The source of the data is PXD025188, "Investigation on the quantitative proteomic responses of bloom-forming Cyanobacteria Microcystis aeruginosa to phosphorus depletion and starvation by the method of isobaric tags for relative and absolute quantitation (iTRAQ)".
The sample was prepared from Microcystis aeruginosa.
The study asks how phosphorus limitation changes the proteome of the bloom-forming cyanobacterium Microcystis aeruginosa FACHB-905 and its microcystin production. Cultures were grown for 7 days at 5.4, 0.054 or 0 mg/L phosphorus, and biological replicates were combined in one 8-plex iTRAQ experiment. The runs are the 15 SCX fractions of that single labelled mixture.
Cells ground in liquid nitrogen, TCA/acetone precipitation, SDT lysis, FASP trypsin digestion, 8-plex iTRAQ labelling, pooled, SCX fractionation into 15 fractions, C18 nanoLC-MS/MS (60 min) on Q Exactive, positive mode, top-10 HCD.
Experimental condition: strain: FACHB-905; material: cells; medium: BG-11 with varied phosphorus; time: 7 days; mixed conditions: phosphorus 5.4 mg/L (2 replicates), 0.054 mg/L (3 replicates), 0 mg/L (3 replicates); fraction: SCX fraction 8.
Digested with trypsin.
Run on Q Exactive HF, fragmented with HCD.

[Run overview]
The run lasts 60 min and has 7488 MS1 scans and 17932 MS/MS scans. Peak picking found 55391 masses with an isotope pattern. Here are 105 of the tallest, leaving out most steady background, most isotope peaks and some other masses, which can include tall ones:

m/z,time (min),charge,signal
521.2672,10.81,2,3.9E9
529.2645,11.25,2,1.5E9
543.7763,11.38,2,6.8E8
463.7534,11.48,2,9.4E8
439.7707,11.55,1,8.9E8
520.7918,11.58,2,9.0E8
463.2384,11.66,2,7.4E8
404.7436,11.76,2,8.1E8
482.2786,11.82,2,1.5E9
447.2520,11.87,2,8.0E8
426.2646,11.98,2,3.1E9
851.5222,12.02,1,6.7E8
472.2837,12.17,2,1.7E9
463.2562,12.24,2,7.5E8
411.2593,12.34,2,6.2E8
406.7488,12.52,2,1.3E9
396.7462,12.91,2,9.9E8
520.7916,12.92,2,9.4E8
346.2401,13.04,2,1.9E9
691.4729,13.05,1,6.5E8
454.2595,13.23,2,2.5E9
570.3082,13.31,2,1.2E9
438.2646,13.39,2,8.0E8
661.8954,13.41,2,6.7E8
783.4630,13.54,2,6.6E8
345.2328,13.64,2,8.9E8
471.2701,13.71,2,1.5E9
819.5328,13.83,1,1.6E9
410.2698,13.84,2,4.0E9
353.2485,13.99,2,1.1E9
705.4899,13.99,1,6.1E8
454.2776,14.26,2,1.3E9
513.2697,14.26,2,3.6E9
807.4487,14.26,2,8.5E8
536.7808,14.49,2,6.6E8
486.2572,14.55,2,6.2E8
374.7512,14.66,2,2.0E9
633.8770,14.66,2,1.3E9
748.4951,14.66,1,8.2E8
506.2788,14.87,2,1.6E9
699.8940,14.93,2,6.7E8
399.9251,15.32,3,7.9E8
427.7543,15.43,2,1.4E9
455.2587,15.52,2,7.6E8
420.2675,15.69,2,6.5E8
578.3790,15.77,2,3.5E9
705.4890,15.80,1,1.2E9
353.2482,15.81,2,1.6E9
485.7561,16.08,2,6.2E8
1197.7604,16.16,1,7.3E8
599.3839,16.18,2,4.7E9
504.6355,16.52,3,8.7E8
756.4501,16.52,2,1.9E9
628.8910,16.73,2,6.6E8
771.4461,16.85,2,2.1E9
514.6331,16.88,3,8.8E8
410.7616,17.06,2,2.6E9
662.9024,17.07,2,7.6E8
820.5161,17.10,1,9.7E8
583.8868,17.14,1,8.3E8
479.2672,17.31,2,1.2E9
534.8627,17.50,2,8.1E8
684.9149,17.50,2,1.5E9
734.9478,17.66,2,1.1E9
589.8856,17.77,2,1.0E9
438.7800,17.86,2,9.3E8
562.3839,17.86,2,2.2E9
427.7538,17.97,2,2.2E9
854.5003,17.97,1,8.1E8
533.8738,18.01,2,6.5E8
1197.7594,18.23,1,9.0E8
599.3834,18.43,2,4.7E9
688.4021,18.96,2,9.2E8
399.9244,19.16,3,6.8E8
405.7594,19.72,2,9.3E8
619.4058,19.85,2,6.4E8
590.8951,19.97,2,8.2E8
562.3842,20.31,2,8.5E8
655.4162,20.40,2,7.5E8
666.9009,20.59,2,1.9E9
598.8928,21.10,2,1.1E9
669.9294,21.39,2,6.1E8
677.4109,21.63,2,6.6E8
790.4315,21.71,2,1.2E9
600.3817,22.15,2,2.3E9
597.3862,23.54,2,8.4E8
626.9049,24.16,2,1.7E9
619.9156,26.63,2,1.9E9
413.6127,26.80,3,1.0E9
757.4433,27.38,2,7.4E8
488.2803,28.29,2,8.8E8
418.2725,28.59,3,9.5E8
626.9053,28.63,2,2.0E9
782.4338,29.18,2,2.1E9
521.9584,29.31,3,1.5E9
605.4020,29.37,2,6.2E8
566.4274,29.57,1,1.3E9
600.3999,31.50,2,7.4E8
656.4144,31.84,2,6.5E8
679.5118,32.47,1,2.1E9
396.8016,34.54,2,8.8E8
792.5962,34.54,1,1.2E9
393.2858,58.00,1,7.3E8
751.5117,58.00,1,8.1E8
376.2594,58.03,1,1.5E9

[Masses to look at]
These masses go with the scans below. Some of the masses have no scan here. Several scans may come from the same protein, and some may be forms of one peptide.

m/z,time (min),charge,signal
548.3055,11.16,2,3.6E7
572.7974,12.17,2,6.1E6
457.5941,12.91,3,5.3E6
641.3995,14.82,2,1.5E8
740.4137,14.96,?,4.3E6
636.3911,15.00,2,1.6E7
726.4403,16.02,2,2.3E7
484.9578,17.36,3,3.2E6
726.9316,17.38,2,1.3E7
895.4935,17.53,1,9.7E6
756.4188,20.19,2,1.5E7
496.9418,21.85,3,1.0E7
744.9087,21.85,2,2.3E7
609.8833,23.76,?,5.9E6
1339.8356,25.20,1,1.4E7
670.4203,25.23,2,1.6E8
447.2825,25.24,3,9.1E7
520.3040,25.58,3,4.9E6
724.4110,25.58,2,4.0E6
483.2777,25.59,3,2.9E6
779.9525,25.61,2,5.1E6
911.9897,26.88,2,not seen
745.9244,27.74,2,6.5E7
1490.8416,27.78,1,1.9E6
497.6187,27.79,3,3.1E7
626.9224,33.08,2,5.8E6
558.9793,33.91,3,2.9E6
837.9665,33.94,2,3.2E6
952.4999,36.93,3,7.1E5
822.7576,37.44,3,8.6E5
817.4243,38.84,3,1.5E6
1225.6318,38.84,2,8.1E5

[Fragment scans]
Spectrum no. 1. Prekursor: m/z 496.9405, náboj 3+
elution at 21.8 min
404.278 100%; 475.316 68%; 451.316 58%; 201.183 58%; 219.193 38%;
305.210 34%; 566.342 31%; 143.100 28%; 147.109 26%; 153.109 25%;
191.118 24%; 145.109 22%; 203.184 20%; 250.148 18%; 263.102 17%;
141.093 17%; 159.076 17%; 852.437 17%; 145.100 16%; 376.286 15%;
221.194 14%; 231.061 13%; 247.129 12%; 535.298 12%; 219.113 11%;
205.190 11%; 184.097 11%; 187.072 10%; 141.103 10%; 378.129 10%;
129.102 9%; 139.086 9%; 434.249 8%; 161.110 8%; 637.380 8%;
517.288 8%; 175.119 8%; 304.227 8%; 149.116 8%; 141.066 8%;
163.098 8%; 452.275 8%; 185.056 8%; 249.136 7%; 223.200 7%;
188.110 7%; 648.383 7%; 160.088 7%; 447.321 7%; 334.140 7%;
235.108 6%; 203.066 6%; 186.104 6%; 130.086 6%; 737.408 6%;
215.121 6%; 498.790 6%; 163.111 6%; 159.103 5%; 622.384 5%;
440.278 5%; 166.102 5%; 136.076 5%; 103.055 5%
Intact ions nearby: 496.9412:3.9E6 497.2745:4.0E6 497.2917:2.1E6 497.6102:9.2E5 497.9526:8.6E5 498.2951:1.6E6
Ion assignments:
m/z 451.32: y_1
m/z 566.34: y_2
m/z 637.38: y_3
m/z 404.28: b_1
m/z 475.32: b_2
m/z 622.38: b_3
m/z 737.41: b_4
m/z 852.44: b_5
m/z 376.29: a_1
m/z 447.32: a_2
m/z 334.14: internal-AFD
m/z 378.13: internal-FDD
m/z 305.21: whole tag
Rank 1: [+304.2054]-VAFDDADK[+304.2054]
Assignment confidence: 0.99
From: RNA-binding protein like (MAE_57600, B0JI20)

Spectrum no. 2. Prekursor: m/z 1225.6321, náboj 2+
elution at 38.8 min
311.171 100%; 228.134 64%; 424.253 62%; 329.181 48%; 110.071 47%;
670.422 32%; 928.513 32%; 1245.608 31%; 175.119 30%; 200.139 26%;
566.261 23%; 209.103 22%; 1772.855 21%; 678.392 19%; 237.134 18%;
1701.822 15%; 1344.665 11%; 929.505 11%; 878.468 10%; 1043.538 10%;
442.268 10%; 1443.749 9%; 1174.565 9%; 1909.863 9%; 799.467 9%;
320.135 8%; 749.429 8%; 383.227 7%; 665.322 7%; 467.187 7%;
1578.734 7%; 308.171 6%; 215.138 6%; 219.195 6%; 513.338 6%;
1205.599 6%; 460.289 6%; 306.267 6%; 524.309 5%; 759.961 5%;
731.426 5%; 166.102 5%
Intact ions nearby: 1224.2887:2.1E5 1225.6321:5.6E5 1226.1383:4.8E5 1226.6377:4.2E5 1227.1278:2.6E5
Ion assignments:
m/z 175.12: y_1
m/z 460.29: y_4
m/z 670.42: y_6
m/z 799.47: y_7
m/z 928.51: y_8
m/z 1043.54: y_9
m/z 1174.57: y_10
m/z 1245.61: y_11
m/z 1344.67: y_12
m/z 1443.75: y_13
m/z 1701.82: y_15
m/z 1772.86: y_16
m/z 228.13: b_2
m/z 329.18: b_3
m/z 442.27: b_4
m/z 678.39: b_6
m/z 749.43: b_7
m/z 878.47: b_8
m/z 311.17: b_3-H2O
m/z 424.25: b_4-H2O
m/z 524.31: b_5-NH3
m/z 731.43: b_7-H2O
m/z 200.14: a_2
m/z 209.10: internal-HA
m/z 215.14: internal-LT
m/z 237.13: internal-VH
m/z 308.17: internal-VHA
m/z 383.23: internal-PITA
m/z 467.19: internal-HAEE
m/z 110.07: immonium H
Rank 1: NLTIVHAEEVVAMDEEPITAIR
Assignment confidence: 0.99
From: Phosphate acyltransferase (plsX, B0JXE3)

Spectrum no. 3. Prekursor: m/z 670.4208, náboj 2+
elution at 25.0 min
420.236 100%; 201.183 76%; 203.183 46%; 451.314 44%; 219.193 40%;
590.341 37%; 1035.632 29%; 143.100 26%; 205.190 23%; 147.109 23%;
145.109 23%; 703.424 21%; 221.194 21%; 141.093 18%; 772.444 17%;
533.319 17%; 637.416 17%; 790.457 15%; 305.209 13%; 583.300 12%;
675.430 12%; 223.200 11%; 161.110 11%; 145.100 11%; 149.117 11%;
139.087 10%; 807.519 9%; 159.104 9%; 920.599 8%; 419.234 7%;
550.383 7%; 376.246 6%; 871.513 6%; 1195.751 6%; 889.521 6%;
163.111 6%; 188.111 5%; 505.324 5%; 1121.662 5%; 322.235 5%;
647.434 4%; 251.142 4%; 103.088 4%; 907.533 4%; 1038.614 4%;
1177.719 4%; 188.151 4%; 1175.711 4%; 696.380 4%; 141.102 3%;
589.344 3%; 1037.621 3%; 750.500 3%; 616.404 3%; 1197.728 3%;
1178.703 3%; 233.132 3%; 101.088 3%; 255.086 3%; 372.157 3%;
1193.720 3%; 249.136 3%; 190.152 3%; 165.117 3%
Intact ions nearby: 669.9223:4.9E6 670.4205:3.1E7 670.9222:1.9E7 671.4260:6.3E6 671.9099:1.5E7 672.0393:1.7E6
Ion assignments:
m/z 451.31: y_1
m/z 550.38: y_2
m/z 637.42: y_3
m/z 750.50: y_4
m/z 807.52: y_5
m/z 920.60: y_6
m/z 420.24: b_1
m/z 533.32: b_2
m/z 590.34: b_3
m/z 703.42: b_4
m/z 790.46: b_5
m/z 889.52: b_6
m/z 772.44: b_5-H2O
m/z 871.51: b_6-H2O
m/z 505.32: a_2
m/z 675.43: a_4
m/z 305.21: whole tag
Rank 1: [+304.2054]-DLGISVK[+304.2054]
Assignment confidence: 0.99
From: DUF1257 domain-containing protein (MAE_26790, B0JIK3)

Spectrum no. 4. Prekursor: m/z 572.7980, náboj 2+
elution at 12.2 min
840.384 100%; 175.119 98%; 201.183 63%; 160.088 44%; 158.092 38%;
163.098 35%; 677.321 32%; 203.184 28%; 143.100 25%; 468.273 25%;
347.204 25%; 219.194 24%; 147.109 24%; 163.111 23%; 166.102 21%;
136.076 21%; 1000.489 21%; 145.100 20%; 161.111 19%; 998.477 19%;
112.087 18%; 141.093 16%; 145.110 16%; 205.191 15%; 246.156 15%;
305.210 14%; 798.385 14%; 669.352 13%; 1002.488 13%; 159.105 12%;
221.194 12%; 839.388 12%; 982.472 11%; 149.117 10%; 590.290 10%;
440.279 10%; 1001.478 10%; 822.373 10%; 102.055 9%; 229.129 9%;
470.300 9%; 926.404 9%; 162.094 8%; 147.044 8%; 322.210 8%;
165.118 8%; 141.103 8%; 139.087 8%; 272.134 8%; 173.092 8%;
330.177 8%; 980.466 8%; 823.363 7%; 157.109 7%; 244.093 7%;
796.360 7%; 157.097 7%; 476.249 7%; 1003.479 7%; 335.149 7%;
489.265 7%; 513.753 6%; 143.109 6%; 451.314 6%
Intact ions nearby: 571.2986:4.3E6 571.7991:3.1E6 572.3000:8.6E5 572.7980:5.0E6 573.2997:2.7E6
Ion assignments:
m/z 175.12: y_1
m/z 246.16: y_2
m/z 347.20: y_3
m/z 476.25: y_4
m/z 590.29: y_5
m/z 677.32: y_6
m/z 468.27: b_1
m/z 669.35: b_3
m/z 157.11: y_1-H2O
m/z 158.09: y_1-NH3
m/z 229.13: y_2-NH3
m/z 330.18: y_3-NH3
m/z 440.28: a_1
m/z 102.06: immonium E
m/z 112.09: immonium R-NH3
m/z 136.08: immonium Y
Rank 1: [+304.2054]-YSNETAR
Assignment confidence: 0.99
From: Extracellular solute-binding protein (MAE_25130, B0JHI3)

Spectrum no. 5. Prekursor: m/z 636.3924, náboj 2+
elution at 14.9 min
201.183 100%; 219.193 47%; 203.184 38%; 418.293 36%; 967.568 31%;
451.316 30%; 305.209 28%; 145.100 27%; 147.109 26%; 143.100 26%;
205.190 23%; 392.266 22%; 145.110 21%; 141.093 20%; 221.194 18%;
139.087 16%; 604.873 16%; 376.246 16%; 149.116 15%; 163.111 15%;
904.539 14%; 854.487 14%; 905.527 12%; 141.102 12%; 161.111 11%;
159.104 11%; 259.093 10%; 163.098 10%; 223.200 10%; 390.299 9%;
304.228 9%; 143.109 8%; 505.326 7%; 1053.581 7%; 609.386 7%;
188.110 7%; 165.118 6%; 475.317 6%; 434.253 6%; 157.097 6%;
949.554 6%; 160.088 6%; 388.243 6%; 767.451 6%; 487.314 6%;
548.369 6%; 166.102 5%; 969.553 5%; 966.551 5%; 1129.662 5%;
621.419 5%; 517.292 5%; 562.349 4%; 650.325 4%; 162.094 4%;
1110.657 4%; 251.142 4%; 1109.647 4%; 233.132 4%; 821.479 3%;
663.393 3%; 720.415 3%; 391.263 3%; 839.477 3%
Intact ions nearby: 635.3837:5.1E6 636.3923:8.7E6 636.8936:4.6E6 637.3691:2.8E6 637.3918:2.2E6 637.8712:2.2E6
Ion assignments:
m/z 451.32: y_1
m/z 609.39: y_3
m/z 767.45: y_5
m/z 854.49: y_6
m/z 418.29: b_1
m/z 505.33: b_2
m/z 562.35: b_3
m/z 663.39: b_4
m/z 720.42: b_5
m/z 487.31: b_2-H2O
m/z 390.30: a_1
m/z 305.21: whole tag
Rank 1: [+304.2054]-LSGTGTK[+304.2054]
Assignment confidence: 0.90
From: phosphoglucomutase (alpha-D-glucose-1,6-bisphosphate-dependent) (MAE_52320, B0JY16)

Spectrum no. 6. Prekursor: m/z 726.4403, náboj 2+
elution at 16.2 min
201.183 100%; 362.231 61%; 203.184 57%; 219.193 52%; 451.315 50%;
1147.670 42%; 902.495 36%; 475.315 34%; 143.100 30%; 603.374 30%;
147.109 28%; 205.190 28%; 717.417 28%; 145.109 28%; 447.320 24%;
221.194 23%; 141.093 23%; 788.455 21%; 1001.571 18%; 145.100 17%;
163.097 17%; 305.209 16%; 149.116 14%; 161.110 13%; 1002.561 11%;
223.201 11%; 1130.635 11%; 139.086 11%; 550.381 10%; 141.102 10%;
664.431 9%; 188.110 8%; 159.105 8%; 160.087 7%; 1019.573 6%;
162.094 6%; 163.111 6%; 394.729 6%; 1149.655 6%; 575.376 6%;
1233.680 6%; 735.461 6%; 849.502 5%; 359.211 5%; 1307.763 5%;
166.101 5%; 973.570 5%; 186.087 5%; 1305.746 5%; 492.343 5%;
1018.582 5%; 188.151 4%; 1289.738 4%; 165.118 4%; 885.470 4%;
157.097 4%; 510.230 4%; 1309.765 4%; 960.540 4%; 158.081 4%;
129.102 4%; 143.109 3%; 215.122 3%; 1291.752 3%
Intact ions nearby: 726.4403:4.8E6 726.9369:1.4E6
Ion assignments:
m/z 451.32: y_1
m/z 550.38: y_2
m/z 664.43: y_3
m/z 735.46: y_4
m/z 849.50: y_5
m/z 362.23: b_1
m/z 475.32: b_2
m/z 603.37: b_3
m/z 717.42: b_4
m/z 788.46: b_5
m/z 902.50: b_6
m/z 1001.57: b_7
m/z 960.54: y_6-NH3
m/z 885.47: b_6-NH3
m/z 447.32: a_2
m/z 575.38: a_3
m/z 973.57: a_7
m/z 305.21: whole tag
Rank 1: [+304.2054]-GLQNANVK[+304.2054]
Assignment confidence: 0.99
From: DUF1257 domain-containing protein (MAE_26790, B0JIK3)

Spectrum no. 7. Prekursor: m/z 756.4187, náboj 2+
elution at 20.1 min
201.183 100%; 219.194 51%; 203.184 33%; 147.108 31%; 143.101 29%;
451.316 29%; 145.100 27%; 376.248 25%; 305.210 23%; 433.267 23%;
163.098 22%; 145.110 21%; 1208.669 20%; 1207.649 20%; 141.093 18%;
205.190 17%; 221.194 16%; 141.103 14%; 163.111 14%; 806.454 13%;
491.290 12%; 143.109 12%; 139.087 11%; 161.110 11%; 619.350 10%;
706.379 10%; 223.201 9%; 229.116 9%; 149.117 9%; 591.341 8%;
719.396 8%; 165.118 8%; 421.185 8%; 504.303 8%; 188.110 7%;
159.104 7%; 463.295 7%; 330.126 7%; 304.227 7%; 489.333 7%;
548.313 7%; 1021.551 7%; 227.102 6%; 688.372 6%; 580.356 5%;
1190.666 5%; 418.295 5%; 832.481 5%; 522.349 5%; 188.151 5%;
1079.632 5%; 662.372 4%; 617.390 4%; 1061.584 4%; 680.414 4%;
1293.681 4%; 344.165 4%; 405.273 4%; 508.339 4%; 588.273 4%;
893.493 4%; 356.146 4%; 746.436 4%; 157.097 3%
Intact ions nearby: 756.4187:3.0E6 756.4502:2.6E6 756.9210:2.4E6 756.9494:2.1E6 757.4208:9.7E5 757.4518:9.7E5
Ion assignments:
m/z 451.32: y_1
m/z 580.36: y_2
m/z 806.45: y_4
m/z 893.49: y_5
m/z 1021.55: y_7
m/z 491.29: b_1
m/z 548.31: b_2
m/z 619.35: b_3
m/z 706.38: b_4
m/z 688.37: b_4-H2O
m/z 463.30: a_1
m/z 305.21: whole tag
Rank 1: [+304.2054]-WGASPEEK[+304.2054]
Assignment confidence: 0.85
From: Large ribosomal subunit protein uL4 (rplD, B0JI02)

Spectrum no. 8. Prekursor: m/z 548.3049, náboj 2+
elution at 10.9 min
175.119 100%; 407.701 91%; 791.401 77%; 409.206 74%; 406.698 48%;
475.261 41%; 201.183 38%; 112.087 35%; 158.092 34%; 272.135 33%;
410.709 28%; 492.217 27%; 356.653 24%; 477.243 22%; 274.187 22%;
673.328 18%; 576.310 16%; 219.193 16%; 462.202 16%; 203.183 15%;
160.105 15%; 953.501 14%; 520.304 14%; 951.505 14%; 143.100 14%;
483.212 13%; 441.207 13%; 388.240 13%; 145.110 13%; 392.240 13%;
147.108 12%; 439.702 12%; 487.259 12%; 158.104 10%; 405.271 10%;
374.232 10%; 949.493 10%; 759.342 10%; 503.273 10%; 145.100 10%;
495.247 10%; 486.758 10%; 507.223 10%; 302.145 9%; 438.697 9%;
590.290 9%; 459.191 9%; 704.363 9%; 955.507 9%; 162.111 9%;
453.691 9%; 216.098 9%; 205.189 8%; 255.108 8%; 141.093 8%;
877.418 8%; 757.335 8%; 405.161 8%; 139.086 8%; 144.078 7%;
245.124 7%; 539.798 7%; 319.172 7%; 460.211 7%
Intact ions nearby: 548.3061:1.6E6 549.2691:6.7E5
Ion assignments:
m/z 175.12: y_1
m/z 319.17: y_3
m/z 477.24: y_5
m/z 576.31: y_6
m/z 704.36: y_7
m/z 392.24: b_1
m/z 520.30: b_2
m/z 158.09: y_1-NH3
m/z 245.12: y_2-NH3
m/z 302.15: y_3-NH3
m/z 460.21: y_5-NH3
m/z 503.27: b_2-NH3
m/z 539.80: precursor-NH3²⁺
m/z 216.10: internal-GTG
m/z 112.09: immonium R-NH3
Rank 1: [+304.2054]-SQVGTGSR
Assignment confidence: 0.70
From: Peptide chain release factor 1 (prfA, B0JYC5), if the peptide is right

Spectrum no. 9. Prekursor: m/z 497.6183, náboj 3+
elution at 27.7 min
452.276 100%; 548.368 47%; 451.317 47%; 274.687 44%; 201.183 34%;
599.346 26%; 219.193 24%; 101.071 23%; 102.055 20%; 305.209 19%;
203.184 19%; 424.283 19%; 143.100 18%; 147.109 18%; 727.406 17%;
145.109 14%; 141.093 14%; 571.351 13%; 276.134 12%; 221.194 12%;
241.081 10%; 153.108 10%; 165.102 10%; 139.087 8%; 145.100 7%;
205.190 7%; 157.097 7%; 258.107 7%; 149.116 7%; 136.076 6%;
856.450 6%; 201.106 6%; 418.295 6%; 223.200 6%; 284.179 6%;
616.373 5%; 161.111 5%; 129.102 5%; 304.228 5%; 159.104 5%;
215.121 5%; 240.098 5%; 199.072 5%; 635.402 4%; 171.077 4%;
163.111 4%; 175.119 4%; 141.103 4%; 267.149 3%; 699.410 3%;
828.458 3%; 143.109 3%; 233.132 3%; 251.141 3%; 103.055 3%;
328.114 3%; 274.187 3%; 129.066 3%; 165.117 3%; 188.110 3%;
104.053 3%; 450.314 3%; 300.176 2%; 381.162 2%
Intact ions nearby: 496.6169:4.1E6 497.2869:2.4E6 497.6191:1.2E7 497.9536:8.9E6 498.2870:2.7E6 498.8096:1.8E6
Ion assignments:
m/z 451.32: y_1
m/z 548.37: y_2
m/z 274.69: y_2²⁺
m/z 635.40: y_3
m/z 452.28: b_1
m/z 599.35: b_2
m/z 727.41: b_3
m/z 856.45: b_4
m/z 424.28: a_1
m/z 571.35: a_2
m/z 699.41: a_3
m/z 240.10: internal-QE-H2O
m/z 258.11: internal-QE
m/z 276.13: internal-FQ
m/z 101.07: immonium Q
m/z 102.06: immonium E
m/z 305.21: whole tag
Rank 1: [+304.2054]-FFQESPK[+304.2054]
Assignment confidence: 0.99
From: Carboxyl-terminal-processing protease (MAE_26400, B0JIG4)

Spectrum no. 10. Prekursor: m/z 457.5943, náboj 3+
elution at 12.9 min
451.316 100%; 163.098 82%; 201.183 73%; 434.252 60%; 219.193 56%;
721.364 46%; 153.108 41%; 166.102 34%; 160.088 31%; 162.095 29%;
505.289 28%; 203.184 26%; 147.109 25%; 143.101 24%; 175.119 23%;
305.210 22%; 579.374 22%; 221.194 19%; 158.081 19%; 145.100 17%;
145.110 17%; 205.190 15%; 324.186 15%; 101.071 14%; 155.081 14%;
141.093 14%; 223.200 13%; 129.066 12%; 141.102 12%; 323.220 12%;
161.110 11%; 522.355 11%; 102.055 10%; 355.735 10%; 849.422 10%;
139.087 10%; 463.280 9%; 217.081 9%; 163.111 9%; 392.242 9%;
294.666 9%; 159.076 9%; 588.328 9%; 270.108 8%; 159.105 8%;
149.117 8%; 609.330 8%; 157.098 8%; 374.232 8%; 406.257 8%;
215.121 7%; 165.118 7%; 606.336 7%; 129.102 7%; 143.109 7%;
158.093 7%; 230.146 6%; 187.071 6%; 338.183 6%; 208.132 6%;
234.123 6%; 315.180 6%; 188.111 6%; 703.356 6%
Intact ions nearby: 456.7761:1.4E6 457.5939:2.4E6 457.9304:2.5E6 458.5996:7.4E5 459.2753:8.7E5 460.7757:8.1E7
Ion assignments:
m/z 451.32: y_1
m/z 522.36: y_2
m/z 579.37: y_3
m/z 434.25: b_1
m/z 505.29: b_2
m/z 606.34: b_3
m/z 721.36: b_4
m/z 849.42: b_6
m/z 588.33: b_3-H2O
m/z 703.36: b_4-H2O
m/z 406.26: a_1
m/z 102.06: immonium E
m/z 305.21: whole tag
Rank 1: [+304.2054]-EATDAGAK[+304.2054]
Assignment confidence: 0.98
From: Aspartate--tRNA(Asp/Asn) ligase (aspS, B0JNW9)

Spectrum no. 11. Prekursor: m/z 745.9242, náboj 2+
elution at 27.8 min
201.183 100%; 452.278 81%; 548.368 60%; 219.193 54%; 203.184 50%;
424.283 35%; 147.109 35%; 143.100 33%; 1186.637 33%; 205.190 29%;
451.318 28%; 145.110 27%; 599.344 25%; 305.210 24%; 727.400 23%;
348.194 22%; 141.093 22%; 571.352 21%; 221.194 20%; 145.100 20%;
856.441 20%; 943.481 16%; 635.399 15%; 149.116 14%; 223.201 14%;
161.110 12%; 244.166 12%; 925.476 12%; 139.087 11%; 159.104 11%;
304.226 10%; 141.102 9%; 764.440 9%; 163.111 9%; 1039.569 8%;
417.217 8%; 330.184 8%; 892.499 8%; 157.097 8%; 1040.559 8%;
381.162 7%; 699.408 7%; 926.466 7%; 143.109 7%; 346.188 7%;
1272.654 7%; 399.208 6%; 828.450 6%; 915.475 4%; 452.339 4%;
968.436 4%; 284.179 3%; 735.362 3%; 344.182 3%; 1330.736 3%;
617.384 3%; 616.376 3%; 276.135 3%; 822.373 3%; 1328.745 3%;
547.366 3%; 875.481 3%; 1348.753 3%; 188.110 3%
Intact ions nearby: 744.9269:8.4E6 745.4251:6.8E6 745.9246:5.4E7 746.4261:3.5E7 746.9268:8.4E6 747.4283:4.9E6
The same neutral mass as scan 9, at another charge and at about the same time. Shared peaks include scan 9's b_1, b_2, b_3, b_4, y_1, y_2 and y_3.
Ion assignments:
m/z 451.32: y_1
m/z 548.37: y_2
m/z 635.40: y_3
m/z 764.44: y_4
m/z 892.50: y_5
m/z 1039.57: y_6
m/z 452.28: b_1
m/z 599.34: b_2
m/z 727.40: b_3
m/z 856.44: b_4
m/z 943.48: b_5
m/z 617.38: y_3-H2O
m/z 875.48: y_5-NH3
m/z 925.48: b_5-H2O
m/z 926.47: b_5-NH3
m/z 424.28: a_1
m/z 571.35: a_2
m/z 699.41: a_3
m/z 828.45: a_4
m/z 305.21: whole tag
Rank 1: [+304.2054]-FFQESPK[+304.2054]
Assignment confidence: 0.99
From: Carboxyl-terminal-processing protease (MAE_26400, B0JIG4)

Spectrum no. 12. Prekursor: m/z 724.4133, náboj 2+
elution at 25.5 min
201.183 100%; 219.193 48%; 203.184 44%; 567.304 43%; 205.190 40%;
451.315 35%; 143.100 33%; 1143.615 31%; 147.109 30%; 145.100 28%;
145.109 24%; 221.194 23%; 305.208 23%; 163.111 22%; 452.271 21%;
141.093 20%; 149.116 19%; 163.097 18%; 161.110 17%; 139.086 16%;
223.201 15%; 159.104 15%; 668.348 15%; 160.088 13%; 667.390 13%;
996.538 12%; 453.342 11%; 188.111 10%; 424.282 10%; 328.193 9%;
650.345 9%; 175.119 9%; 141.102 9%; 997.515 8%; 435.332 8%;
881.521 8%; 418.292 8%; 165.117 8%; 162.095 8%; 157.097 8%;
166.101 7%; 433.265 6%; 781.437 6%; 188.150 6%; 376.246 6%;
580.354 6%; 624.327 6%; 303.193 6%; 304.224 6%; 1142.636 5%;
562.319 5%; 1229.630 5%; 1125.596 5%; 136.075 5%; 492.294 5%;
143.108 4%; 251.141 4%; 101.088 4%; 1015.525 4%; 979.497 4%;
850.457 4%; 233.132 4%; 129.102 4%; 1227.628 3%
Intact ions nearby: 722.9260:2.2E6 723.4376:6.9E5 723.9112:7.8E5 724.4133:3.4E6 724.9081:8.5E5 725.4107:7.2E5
Ion assignments:
m/z 451.32: y_1
m/z 580.35: y_2
m/z 667.39: y_3
m/z 881.52: y_5
m/z 996.54: y_6
m/z 452.27: b_1
m/z 567.30: b_2
m/z 668.35: b_3
m/z 781.44: b_4
m/z 997.52: b_6
m/z 650.35: b_3-H2O
m/z 850.46: b_5-H2O
m/z 979.50: b_6-H2O
m/z 424.28: a_1
m/z 305.21: whole tag
Rank 1: [+304.2054]-FDTISEK[+304.2054]
Assignment confidence: 0.99
From: Antithrombin-III (SERPINC1, P41361, Bos taurus), a common contaminant

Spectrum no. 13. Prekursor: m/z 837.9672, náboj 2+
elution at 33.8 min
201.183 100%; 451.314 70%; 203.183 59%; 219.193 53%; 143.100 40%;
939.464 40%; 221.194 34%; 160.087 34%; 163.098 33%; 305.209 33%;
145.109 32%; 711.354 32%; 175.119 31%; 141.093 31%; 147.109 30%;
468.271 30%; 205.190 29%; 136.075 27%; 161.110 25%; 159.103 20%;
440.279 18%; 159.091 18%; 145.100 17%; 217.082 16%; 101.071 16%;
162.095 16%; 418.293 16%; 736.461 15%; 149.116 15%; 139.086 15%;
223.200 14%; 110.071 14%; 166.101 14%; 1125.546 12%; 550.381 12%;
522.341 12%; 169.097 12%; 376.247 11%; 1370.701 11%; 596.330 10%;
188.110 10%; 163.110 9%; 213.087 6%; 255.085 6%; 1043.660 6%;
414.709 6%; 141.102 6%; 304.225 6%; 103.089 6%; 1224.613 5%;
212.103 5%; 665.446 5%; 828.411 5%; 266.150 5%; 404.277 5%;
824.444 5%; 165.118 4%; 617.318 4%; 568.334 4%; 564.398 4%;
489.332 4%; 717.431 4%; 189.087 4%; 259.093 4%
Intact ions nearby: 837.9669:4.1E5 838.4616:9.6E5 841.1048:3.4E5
Ion assignments:
m/z 451.31: y_1
m/z 550.38: y_2
m/z 736.46: y_3
m/z 468.27: b_1
m/z 596.33: b_2
m/z 711.35: b_3
m/z 824.44: b_4
m/z 939.46: b_5
m/z 1125.55: b_6
m/z 1224.61: b_7
m/z 440.28: a_1
m/z 568.33: a_2
m/z 101.07: immonium Q
m/z 136.08: immonium Y
m/z 159.09: immonium W
m/z 305.21: whole tag
Rank 1: [+304.2054]-YQDLDWVK[+304.2054]
Assignment confidence: 0.99
From: Tetratricopeptide repeat protein (MAE_00070, B0JFN5)

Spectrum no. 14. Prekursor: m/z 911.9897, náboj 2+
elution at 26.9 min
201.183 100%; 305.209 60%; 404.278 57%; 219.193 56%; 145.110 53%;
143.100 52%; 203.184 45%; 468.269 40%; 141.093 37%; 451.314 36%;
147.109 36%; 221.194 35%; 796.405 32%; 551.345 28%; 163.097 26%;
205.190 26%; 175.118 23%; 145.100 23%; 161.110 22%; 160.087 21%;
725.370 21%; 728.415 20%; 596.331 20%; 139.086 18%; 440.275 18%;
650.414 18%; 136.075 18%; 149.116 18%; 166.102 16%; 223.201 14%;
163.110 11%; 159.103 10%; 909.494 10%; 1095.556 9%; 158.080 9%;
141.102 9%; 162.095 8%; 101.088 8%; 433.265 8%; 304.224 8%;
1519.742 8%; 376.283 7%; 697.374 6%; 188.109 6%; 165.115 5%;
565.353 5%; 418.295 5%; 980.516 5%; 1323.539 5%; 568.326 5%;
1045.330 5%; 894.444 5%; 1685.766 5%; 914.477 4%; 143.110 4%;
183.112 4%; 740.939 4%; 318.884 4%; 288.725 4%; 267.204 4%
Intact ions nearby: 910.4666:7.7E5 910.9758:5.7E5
Ion assignments:
m/z 451.31: y_1
m/z 565.35: y_2
m/z 728.42: y_3
m/z 914.48: y_5
m/z 468.27: b_1
m/z 596.33: b_2
m/z 725.37: b_3
m/z 796.41: b_4
m/z 909.49: b_5
m/z 980.52: b_6
m/z 1095.56: b_7
m/z 440.28: a_1
m/z 568.33: a_2
m/z 697.37: a_3
m/z 136.08: immonium Y
m/z 305.21: whole tag
Rank 1: [+304.2054]-YQEAIADYNK[+304.2054]
Assignment confidence: 0.98
From: Tetratricopeptide repeat protein (MAE_00070, B0JFN5)

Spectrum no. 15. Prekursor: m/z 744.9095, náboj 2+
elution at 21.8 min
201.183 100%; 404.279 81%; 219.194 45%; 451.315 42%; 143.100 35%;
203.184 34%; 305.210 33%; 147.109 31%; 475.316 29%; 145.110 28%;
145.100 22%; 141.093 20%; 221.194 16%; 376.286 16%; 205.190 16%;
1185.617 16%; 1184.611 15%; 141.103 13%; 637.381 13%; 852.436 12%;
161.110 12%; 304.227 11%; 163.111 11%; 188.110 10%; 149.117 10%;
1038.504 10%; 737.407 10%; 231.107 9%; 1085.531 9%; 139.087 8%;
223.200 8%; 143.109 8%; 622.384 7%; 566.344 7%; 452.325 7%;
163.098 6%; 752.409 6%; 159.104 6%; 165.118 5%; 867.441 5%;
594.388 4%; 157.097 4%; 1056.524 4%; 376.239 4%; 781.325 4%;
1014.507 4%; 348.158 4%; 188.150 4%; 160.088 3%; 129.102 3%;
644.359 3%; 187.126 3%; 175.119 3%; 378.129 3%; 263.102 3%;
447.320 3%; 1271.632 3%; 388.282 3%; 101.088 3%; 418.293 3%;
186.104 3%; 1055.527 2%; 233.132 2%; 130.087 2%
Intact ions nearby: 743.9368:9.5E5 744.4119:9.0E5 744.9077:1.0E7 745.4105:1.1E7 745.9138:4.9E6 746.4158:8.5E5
Same neutral mass as scan 1, in a different charge state and at about the same time. Recurring here: scan 1's b_1, b_2, b_3, b_4, b_5, y_1, y_2 and y_3.
Ion assignments:
m/z 451.32: y_1
m/z 566.34: y_2
m/z 637.38: y_3
m/z 752.41: y_4
m/z 867.44: y_5
m/z 1014.51: y_6
m/z 1085.53: y_7
m/z 404.28: b_1
m/z 475.32: b_2
m/z 622.38: b_3
m/z 737.41: b_4
m/z 852.44: b_5
m/z 1038.50: b_7
m/z 376.29: a_1
m/z 447.32: a_2
m/z 594.39: a_3
m/z 378.13: internal-FDD
m/z 305.21: whole tag
Rank 1: [+304.2054]-VAFDDADK[+304.2054]
Assignment confidence: 0.99
From: RNA-binding protein like (MAE_57600, B0JI20)

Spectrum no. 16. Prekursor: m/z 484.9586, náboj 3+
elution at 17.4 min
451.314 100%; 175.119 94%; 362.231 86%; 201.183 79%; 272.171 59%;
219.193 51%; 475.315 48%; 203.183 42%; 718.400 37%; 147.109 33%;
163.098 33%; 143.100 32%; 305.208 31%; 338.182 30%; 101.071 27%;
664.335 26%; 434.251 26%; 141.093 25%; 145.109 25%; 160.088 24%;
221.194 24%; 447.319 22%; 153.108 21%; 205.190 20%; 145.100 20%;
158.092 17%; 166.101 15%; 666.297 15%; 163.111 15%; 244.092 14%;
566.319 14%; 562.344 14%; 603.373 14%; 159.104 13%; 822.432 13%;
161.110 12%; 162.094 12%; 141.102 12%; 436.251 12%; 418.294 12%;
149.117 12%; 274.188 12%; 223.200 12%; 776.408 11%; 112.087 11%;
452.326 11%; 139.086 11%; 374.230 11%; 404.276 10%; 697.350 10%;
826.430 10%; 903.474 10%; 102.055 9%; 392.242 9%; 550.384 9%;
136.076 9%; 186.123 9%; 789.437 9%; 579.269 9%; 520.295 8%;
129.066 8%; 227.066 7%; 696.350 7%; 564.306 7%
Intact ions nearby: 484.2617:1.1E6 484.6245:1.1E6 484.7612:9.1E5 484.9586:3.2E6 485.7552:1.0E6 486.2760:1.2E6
Against scan 6, this peptide measures about 0.99 Da heavier. The peaks in common include that scan's b_1, b_2, b_3, y_1 and y_2. Moved by the same mass: scan 6's b_4 to 718.40, b_5 to 789.44, b_6 to 903.47.
Ion assignments:
m/z 451.31: y_1
m/z 550.38: y_2
m/z 362.23: b_1
m/z 475.32: b_2
m/z 603.37: b_3
m/z 718.40: b_4
m/z 789.44: b_5
m/z 903.47: b_6
m/z 447.32: a_2
m/z 101.07: immonium Q
m/z 305.21: whole tag
Rank 1: [+304.2054]-GLQN[+0.9840]ANVK[+304.2054]
Assignment confidence: 0.98
From: DUF1257 domain-containing protein (MAE_26790, B0JIK3)

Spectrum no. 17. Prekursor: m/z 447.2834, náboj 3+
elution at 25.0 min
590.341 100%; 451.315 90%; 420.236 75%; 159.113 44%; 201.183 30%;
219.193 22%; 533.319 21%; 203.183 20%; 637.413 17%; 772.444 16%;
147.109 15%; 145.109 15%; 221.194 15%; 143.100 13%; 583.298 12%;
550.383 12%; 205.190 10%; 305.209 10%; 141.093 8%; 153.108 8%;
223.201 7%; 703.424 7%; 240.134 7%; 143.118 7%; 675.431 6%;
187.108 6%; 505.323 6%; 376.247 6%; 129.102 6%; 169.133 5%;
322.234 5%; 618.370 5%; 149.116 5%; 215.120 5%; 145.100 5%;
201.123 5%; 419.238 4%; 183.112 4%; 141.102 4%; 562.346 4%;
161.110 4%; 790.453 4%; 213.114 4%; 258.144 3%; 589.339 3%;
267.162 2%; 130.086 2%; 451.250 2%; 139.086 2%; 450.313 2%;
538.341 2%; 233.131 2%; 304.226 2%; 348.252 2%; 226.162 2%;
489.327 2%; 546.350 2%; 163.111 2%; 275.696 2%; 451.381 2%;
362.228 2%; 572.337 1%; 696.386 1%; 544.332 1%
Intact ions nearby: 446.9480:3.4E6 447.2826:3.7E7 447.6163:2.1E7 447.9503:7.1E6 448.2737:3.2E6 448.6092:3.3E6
The same neutral mass as scan 3, at another charge and at about the same time. Recurring here: that scan's b_1, b_2, b_3, b_4, b_5, y_1, y_2 and y_3.
Ion assignments:
m/z 451.32: y_1
m/z 226.16: y_1²⁺
m/z 550.38: y_2
m/z 275.70: y_2²⁺
m/z 637.41: y_3
m/z 420.24: b_1
m/z 533.32: b_2
m/z 590.34: b_3
m/z 703.42: b_4
m/z 790.45: b_5
m/z 772.44: b_5-H2O
m/z 505.32: a_2
m/z 562.35: a_3
m/z 675.43: a_4
m/z 159.11: internal-SV-CO
m/z 183.11: internal-IS-H2O
m/z 187.11: internal-SV
m/z 201.12: internal-IS
m/z 240.13: internal-GIS-H2O
m/z 258.14: internal-GIS
m/z 305.21: whole tag
Rank 1: [+304.2054]-DLGISVK[+304.2054]
Assignment confidence: 0.98
From: DUF1257 domain-containing protein (MAE_26790, B0JIK3)

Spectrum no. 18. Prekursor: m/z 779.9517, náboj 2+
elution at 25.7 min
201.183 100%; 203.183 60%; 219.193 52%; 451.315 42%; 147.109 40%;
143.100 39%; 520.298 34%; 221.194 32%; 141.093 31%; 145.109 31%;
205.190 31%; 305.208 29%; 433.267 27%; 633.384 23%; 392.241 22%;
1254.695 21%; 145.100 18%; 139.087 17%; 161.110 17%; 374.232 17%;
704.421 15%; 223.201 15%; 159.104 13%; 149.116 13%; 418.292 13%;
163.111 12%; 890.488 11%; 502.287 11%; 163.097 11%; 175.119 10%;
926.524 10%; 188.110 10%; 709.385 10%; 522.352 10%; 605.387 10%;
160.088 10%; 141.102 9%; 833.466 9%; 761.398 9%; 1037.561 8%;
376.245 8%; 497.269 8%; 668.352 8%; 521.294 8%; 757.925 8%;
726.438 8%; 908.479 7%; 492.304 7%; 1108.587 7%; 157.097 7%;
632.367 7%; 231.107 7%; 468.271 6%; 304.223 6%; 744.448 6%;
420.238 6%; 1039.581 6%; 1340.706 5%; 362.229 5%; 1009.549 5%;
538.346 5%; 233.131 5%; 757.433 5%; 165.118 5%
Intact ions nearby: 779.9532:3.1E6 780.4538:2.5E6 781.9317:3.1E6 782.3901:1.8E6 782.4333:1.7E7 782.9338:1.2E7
Ion assignments:
m/z 451.32: y_1
m/z 522.35: y_2
m/z 726.44: y_4
m/z 926.52: y_6
m/z 392.24: b_1
m/z 520.30: b_2
m/z 633.38: b_3
m/z 704.42: b_4
m/z 833.47: b_5
m/z 890.49: b_6
m/z 1037.56: b_7
m/z 1108.59: b_8
m/z 502.29: b_2-H2O
m/z 492.30: a_2
m/z 605.39: a_3
m/z 305.21: whole tag
Rank 1: [+304.2054]-SQIAEGFAK[+304.2054]
Assignment confidence: 0.99
From: Arsenate reductase (arsC, B0JM59)

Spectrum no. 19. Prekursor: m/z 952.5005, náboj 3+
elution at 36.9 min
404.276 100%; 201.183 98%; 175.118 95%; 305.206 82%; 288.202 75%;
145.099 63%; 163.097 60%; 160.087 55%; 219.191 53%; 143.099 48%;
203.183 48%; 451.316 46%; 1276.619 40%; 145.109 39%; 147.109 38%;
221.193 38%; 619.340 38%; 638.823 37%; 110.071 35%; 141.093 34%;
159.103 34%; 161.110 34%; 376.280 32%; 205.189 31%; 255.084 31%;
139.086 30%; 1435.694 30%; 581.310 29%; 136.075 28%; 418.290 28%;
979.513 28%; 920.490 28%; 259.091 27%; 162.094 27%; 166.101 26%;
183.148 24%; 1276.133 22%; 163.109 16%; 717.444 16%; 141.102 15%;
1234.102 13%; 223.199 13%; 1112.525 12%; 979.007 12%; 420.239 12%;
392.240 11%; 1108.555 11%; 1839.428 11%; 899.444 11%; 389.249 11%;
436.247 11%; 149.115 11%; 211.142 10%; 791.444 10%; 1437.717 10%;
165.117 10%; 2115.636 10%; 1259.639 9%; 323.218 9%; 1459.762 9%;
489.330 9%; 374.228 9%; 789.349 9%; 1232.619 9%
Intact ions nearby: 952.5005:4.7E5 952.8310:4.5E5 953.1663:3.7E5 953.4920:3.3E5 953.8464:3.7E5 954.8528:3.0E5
Ion assignments:
m/z 175.12: y_1
m/z 288.20: y_2
m/z 389.25: y_3
m/z 619.34: y_5
m/z 581.31: y_10²⁺
m/z 1276.62: y_11
m/z 638.82: y_11²⁺
m/z 979.01: y_17²⁺
m/z 1108.56: y_19²⁺
m/z 1232.62: y_21²⁺
m/z 392.24: b_1
m/z 899.44: b_5
m/z 1234.10: b_19²⁺
m/z 1259.64: y_11-NH3
m/z 1276.13: b_20-NH3²⁺
m/z 979.51: y_17²⁺ 13C
Rank 1: [+304.2054]-STFVC[+57.0215]PIIIEDDRTGLDTETIR
Assignment confidence: 0.90
From: Glycogen phosphorylase (MAE_04570, B0JNB5)

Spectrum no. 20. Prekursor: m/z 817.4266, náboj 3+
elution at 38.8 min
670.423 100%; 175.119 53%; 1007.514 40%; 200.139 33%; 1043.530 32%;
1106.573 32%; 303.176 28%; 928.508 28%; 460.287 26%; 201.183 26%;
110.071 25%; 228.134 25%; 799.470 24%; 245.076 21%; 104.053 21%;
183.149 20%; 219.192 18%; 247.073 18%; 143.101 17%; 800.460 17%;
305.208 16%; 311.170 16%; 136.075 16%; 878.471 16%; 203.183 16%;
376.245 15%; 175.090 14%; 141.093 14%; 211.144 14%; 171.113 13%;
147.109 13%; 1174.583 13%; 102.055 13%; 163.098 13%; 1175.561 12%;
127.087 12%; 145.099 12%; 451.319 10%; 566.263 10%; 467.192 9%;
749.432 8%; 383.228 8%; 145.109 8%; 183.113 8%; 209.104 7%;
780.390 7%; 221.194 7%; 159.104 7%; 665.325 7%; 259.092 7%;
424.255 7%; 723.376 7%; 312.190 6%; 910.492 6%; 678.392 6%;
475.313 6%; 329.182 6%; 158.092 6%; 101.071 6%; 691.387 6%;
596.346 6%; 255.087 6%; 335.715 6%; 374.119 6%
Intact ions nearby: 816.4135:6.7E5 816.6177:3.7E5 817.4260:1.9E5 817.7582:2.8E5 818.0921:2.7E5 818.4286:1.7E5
The same neutral mass as scan 2, at another charge and at about the same time. Shared peaks include scan 2's b_8, y_1, y_4, y_6, y_7, y_8, y_9 and y_10.
Ion assignments:
m/z 175.12: y_1
m/z 460.29: y_4
m/z 670.42: y_6
m/z 335.72: y_6²⁺
m/z 799.47: y_7
m/z 928.51: y_8
m/z 1043.53: y_9
m/z 1174.58: y_10
m/z 228.13: b_2
m/z 329.18: b_3
m/z 678.39: b_6
m/z 749.43: b_7
m/z 878.47: b_8
m/z 1007.51: b_9
m/z 1106.57: b_10
m/z 158.09: y_1-NH3
m/z 910.49: y_8-H2O
m/z 311.17: b_3-H2O
m/z 424.26: b_4-H2O
m/z 200.14: a_2
m/z 171.11: internal-VA
m/z 183.15: internal-PI-CO
m/z 209.10: internal-HA
m/z 211.14: internal-PI
m/z 245.08: internal-DE
m/z 247.07: internal-MD
m/z 259.09: internal-EE
m/z 312.19: internal-PIT
m/z 374.12: internal-DEE
m/z 383.23: internal-PITA
m/z 102.06: immonium E
m/z 104.05: immonium M
m/z 110.07: immonium H
Rank 1: NLTIVHAEEVVAMDEEPITAIR
Assignment confidence: 0.99
From: Phosphate acyltransferase (plsX, B0JXE3)

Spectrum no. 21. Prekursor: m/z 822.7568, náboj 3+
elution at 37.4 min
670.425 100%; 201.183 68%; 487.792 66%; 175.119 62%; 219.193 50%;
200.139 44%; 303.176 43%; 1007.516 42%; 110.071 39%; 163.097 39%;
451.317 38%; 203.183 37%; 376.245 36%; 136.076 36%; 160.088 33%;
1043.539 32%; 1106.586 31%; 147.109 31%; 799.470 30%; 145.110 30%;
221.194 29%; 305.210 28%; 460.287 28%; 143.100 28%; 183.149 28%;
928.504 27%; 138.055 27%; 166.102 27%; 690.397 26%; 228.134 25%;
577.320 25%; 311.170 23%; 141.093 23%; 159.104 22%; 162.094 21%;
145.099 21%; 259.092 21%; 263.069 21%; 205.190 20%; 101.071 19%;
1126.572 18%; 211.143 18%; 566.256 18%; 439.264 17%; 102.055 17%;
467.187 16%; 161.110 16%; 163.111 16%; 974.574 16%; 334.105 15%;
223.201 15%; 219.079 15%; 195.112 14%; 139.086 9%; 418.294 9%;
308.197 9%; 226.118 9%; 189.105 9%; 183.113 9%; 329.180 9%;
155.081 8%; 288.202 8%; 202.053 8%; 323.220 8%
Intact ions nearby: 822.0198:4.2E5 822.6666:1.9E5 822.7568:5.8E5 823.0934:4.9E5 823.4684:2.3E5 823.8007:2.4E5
Relative to scan 20, this peptide measures about 15.99 Da heavier. Shared peaks include scan 20's b_9, b_10, y_1, y_4, y_6, y_7, y_8 and y_9.
Ion assignments:
m/z 175.12: y_1
m/z 288.20: y_2
m/z 460.29: y_4
m/z 670.43: y_6
m/z 799.47: y_7
m/z 928.50: y_8
m/z 1043.54: y_9
m/z 228.13: b_2
m/z 329.18: b_3
m/z 1007.52: b_9
m/z 1106.59: b_10
m/z 1126.57: y_10-CH4SO
m/z 311.17: b_3-H2O
m/z 200.14: a_2
m/z 334.11: internal-AM[+15.9949]D
m/z 467.19: internal-HAEE
m/z 102.06: immonium E
m/z 110.07: immonium H
Rank 1: NLTIVHAEEVVAM[+15.9949]DEEPITAIR
Assignment confidence: 0.99
From: Phosphate acyltransferase (plsX, B0JXE3)

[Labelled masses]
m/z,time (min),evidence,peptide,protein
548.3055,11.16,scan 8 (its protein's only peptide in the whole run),[+304.2054]-SQVGTGSR (uncertain),"prfA, if the peptide is right (rests on one peptide)"
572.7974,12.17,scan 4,[+304.2054]-YSNETAR,Extracellular solute-binding protein (B0JHI3)
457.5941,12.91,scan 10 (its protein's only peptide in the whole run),[+304.2054]-EATDAGAK[+304.2054],aspS (rests on one peptide)
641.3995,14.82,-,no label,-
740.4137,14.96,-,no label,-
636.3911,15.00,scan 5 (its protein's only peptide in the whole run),[+304.2054]-LSGTGTK[+304.2054],"phosphoglucomutase (alpha-D-glucose-1,6-bisphosphate-dependent) (B0JY16) (rests on one peptide)"
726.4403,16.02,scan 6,[+304.2054]-GLQNANVK[+304.2054],DUF1257 domain-containing protein (B0JIK3)
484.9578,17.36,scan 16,[+304.2054]-GLQN[+0.9840]ANVK[+304.2054],DUF1257 domain-containing protein (B0JIK3)
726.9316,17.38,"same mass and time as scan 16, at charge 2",[+304.2054]-GLQN[+0.9840]ANVK[+304.2054],DUF1257 domain-containing protein (B0JIK3)
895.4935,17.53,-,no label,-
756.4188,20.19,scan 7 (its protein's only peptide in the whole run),[+304.2054]-WGASPEEK[+304.2054],rplD (rests on one peptide)
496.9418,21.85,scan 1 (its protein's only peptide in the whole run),[+304.2054]-VAFDDADK[+304.2054],RNA-binding protein like (B0JI20) (rests on one peptide)
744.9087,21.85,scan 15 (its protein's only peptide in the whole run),[+304.2054]-VAFDDADK[+304.2054],RNA-binding protein like (B0JI20) (rests on one peptide)
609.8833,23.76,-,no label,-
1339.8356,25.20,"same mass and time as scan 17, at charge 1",[+304.2054]-DLGISVK[+304.2054],DUF1257 domain-containing protein (B0JIK3)
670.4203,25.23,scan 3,[+304.2054]-DLGISVK[+304.2054],DUF1257 domain-containing protein (B0JIK3)
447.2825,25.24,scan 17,[+304.2054]-DLGISVK[+304.2054],DUF1257 domain-containing protein (B0JIK3)
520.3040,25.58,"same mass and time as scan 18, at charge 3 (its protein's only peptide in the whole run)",[+304.2054]-SQIAEGFAK[+304.2054],arsC (rests on one peptide)
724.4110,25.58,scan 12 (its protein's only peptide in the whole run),[+304.2054]-FDTISEK[+304.2054],"SERPINC1 of Bos taurus, a contaminant (rests on one peptide)"
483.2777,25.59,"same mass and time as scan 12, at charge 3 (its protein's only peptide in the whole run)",[+304.2054]-FDTISEK[+304.2054],"SERPINC1 of Bos taurus, a contaminant (rests on one peptide)"
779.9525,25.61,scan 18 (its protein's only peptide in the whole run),[+304.2054]-SQIAEGFAK[+304.2054],arsC (rests on one peptide)
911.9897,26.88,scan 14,[+304.2054]-YQEAIADYNK[+304.2054],Tetratricopeptide repeat protein (B0JFN5)
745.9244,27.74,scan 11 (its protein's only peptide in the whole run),[+304.2054]-FFQESPK[+304.2054],Carboxyl-terminal-processing protease (B0JIG4) (rests on one peptide)
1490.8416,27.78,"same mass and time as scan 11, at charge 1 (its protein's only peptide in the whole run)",[+304.2054]-FFQESPK[+304.2054],Carboxyl-terminal-processing protease (B0JIG4) (rests on one peptide)
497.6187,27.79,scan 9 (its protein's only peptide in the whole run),[+304.2054]-FFQESPK[+304.2054],Carboxyl-terminal-processing protease (B0JIG4) (rests on one peptide)
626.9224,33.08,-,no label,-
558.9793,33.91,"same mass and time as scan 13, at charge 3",[+304.2054]-YQDLDWVK[+304.2054],Tetratricopeptide repeat protein (B0JFN5)
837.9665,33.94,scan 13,[+304.2054]-YQDLDWVK[+304.2054],Tetratricopeptide repeat protein (B0JFN5)
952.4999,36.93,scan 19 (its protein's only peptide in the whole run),[+304.2054]-STFVC[+57.0215]PIIIEDDRTGLDTETIR,Glycogen phosphorylase (B0JNB5) (rests on one peptide)
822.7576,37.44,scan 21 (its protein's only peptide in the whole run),NLTIVHAEEVVAM[+15.9949]DEEPITAIR,plsX (rests on one peptide)
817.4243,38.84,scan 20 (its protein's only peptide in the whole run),NLTIVHAEEVVAMDEEPITAIR,plsX (rests on one peptide)
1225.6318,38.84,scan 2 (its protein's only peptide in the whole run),NLTIVHAEEVVAMDEEPITAIR,plsX (rests on one peptide)

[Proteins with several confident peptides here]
- Scans 3, 6, 16 and 17: 2 peptides of DUF1257 domain-containing protein (MAE_26790, B0JIK3). These scans cover residues 23-29 and 105-112 of its 117 residues.
- Scans 13 and 14: 2 peptides of Tetratricopeptide repeat protein (MAE_00070, B0JFN5). These scans cover residues 120-129 and 239-246 of its 266 residues.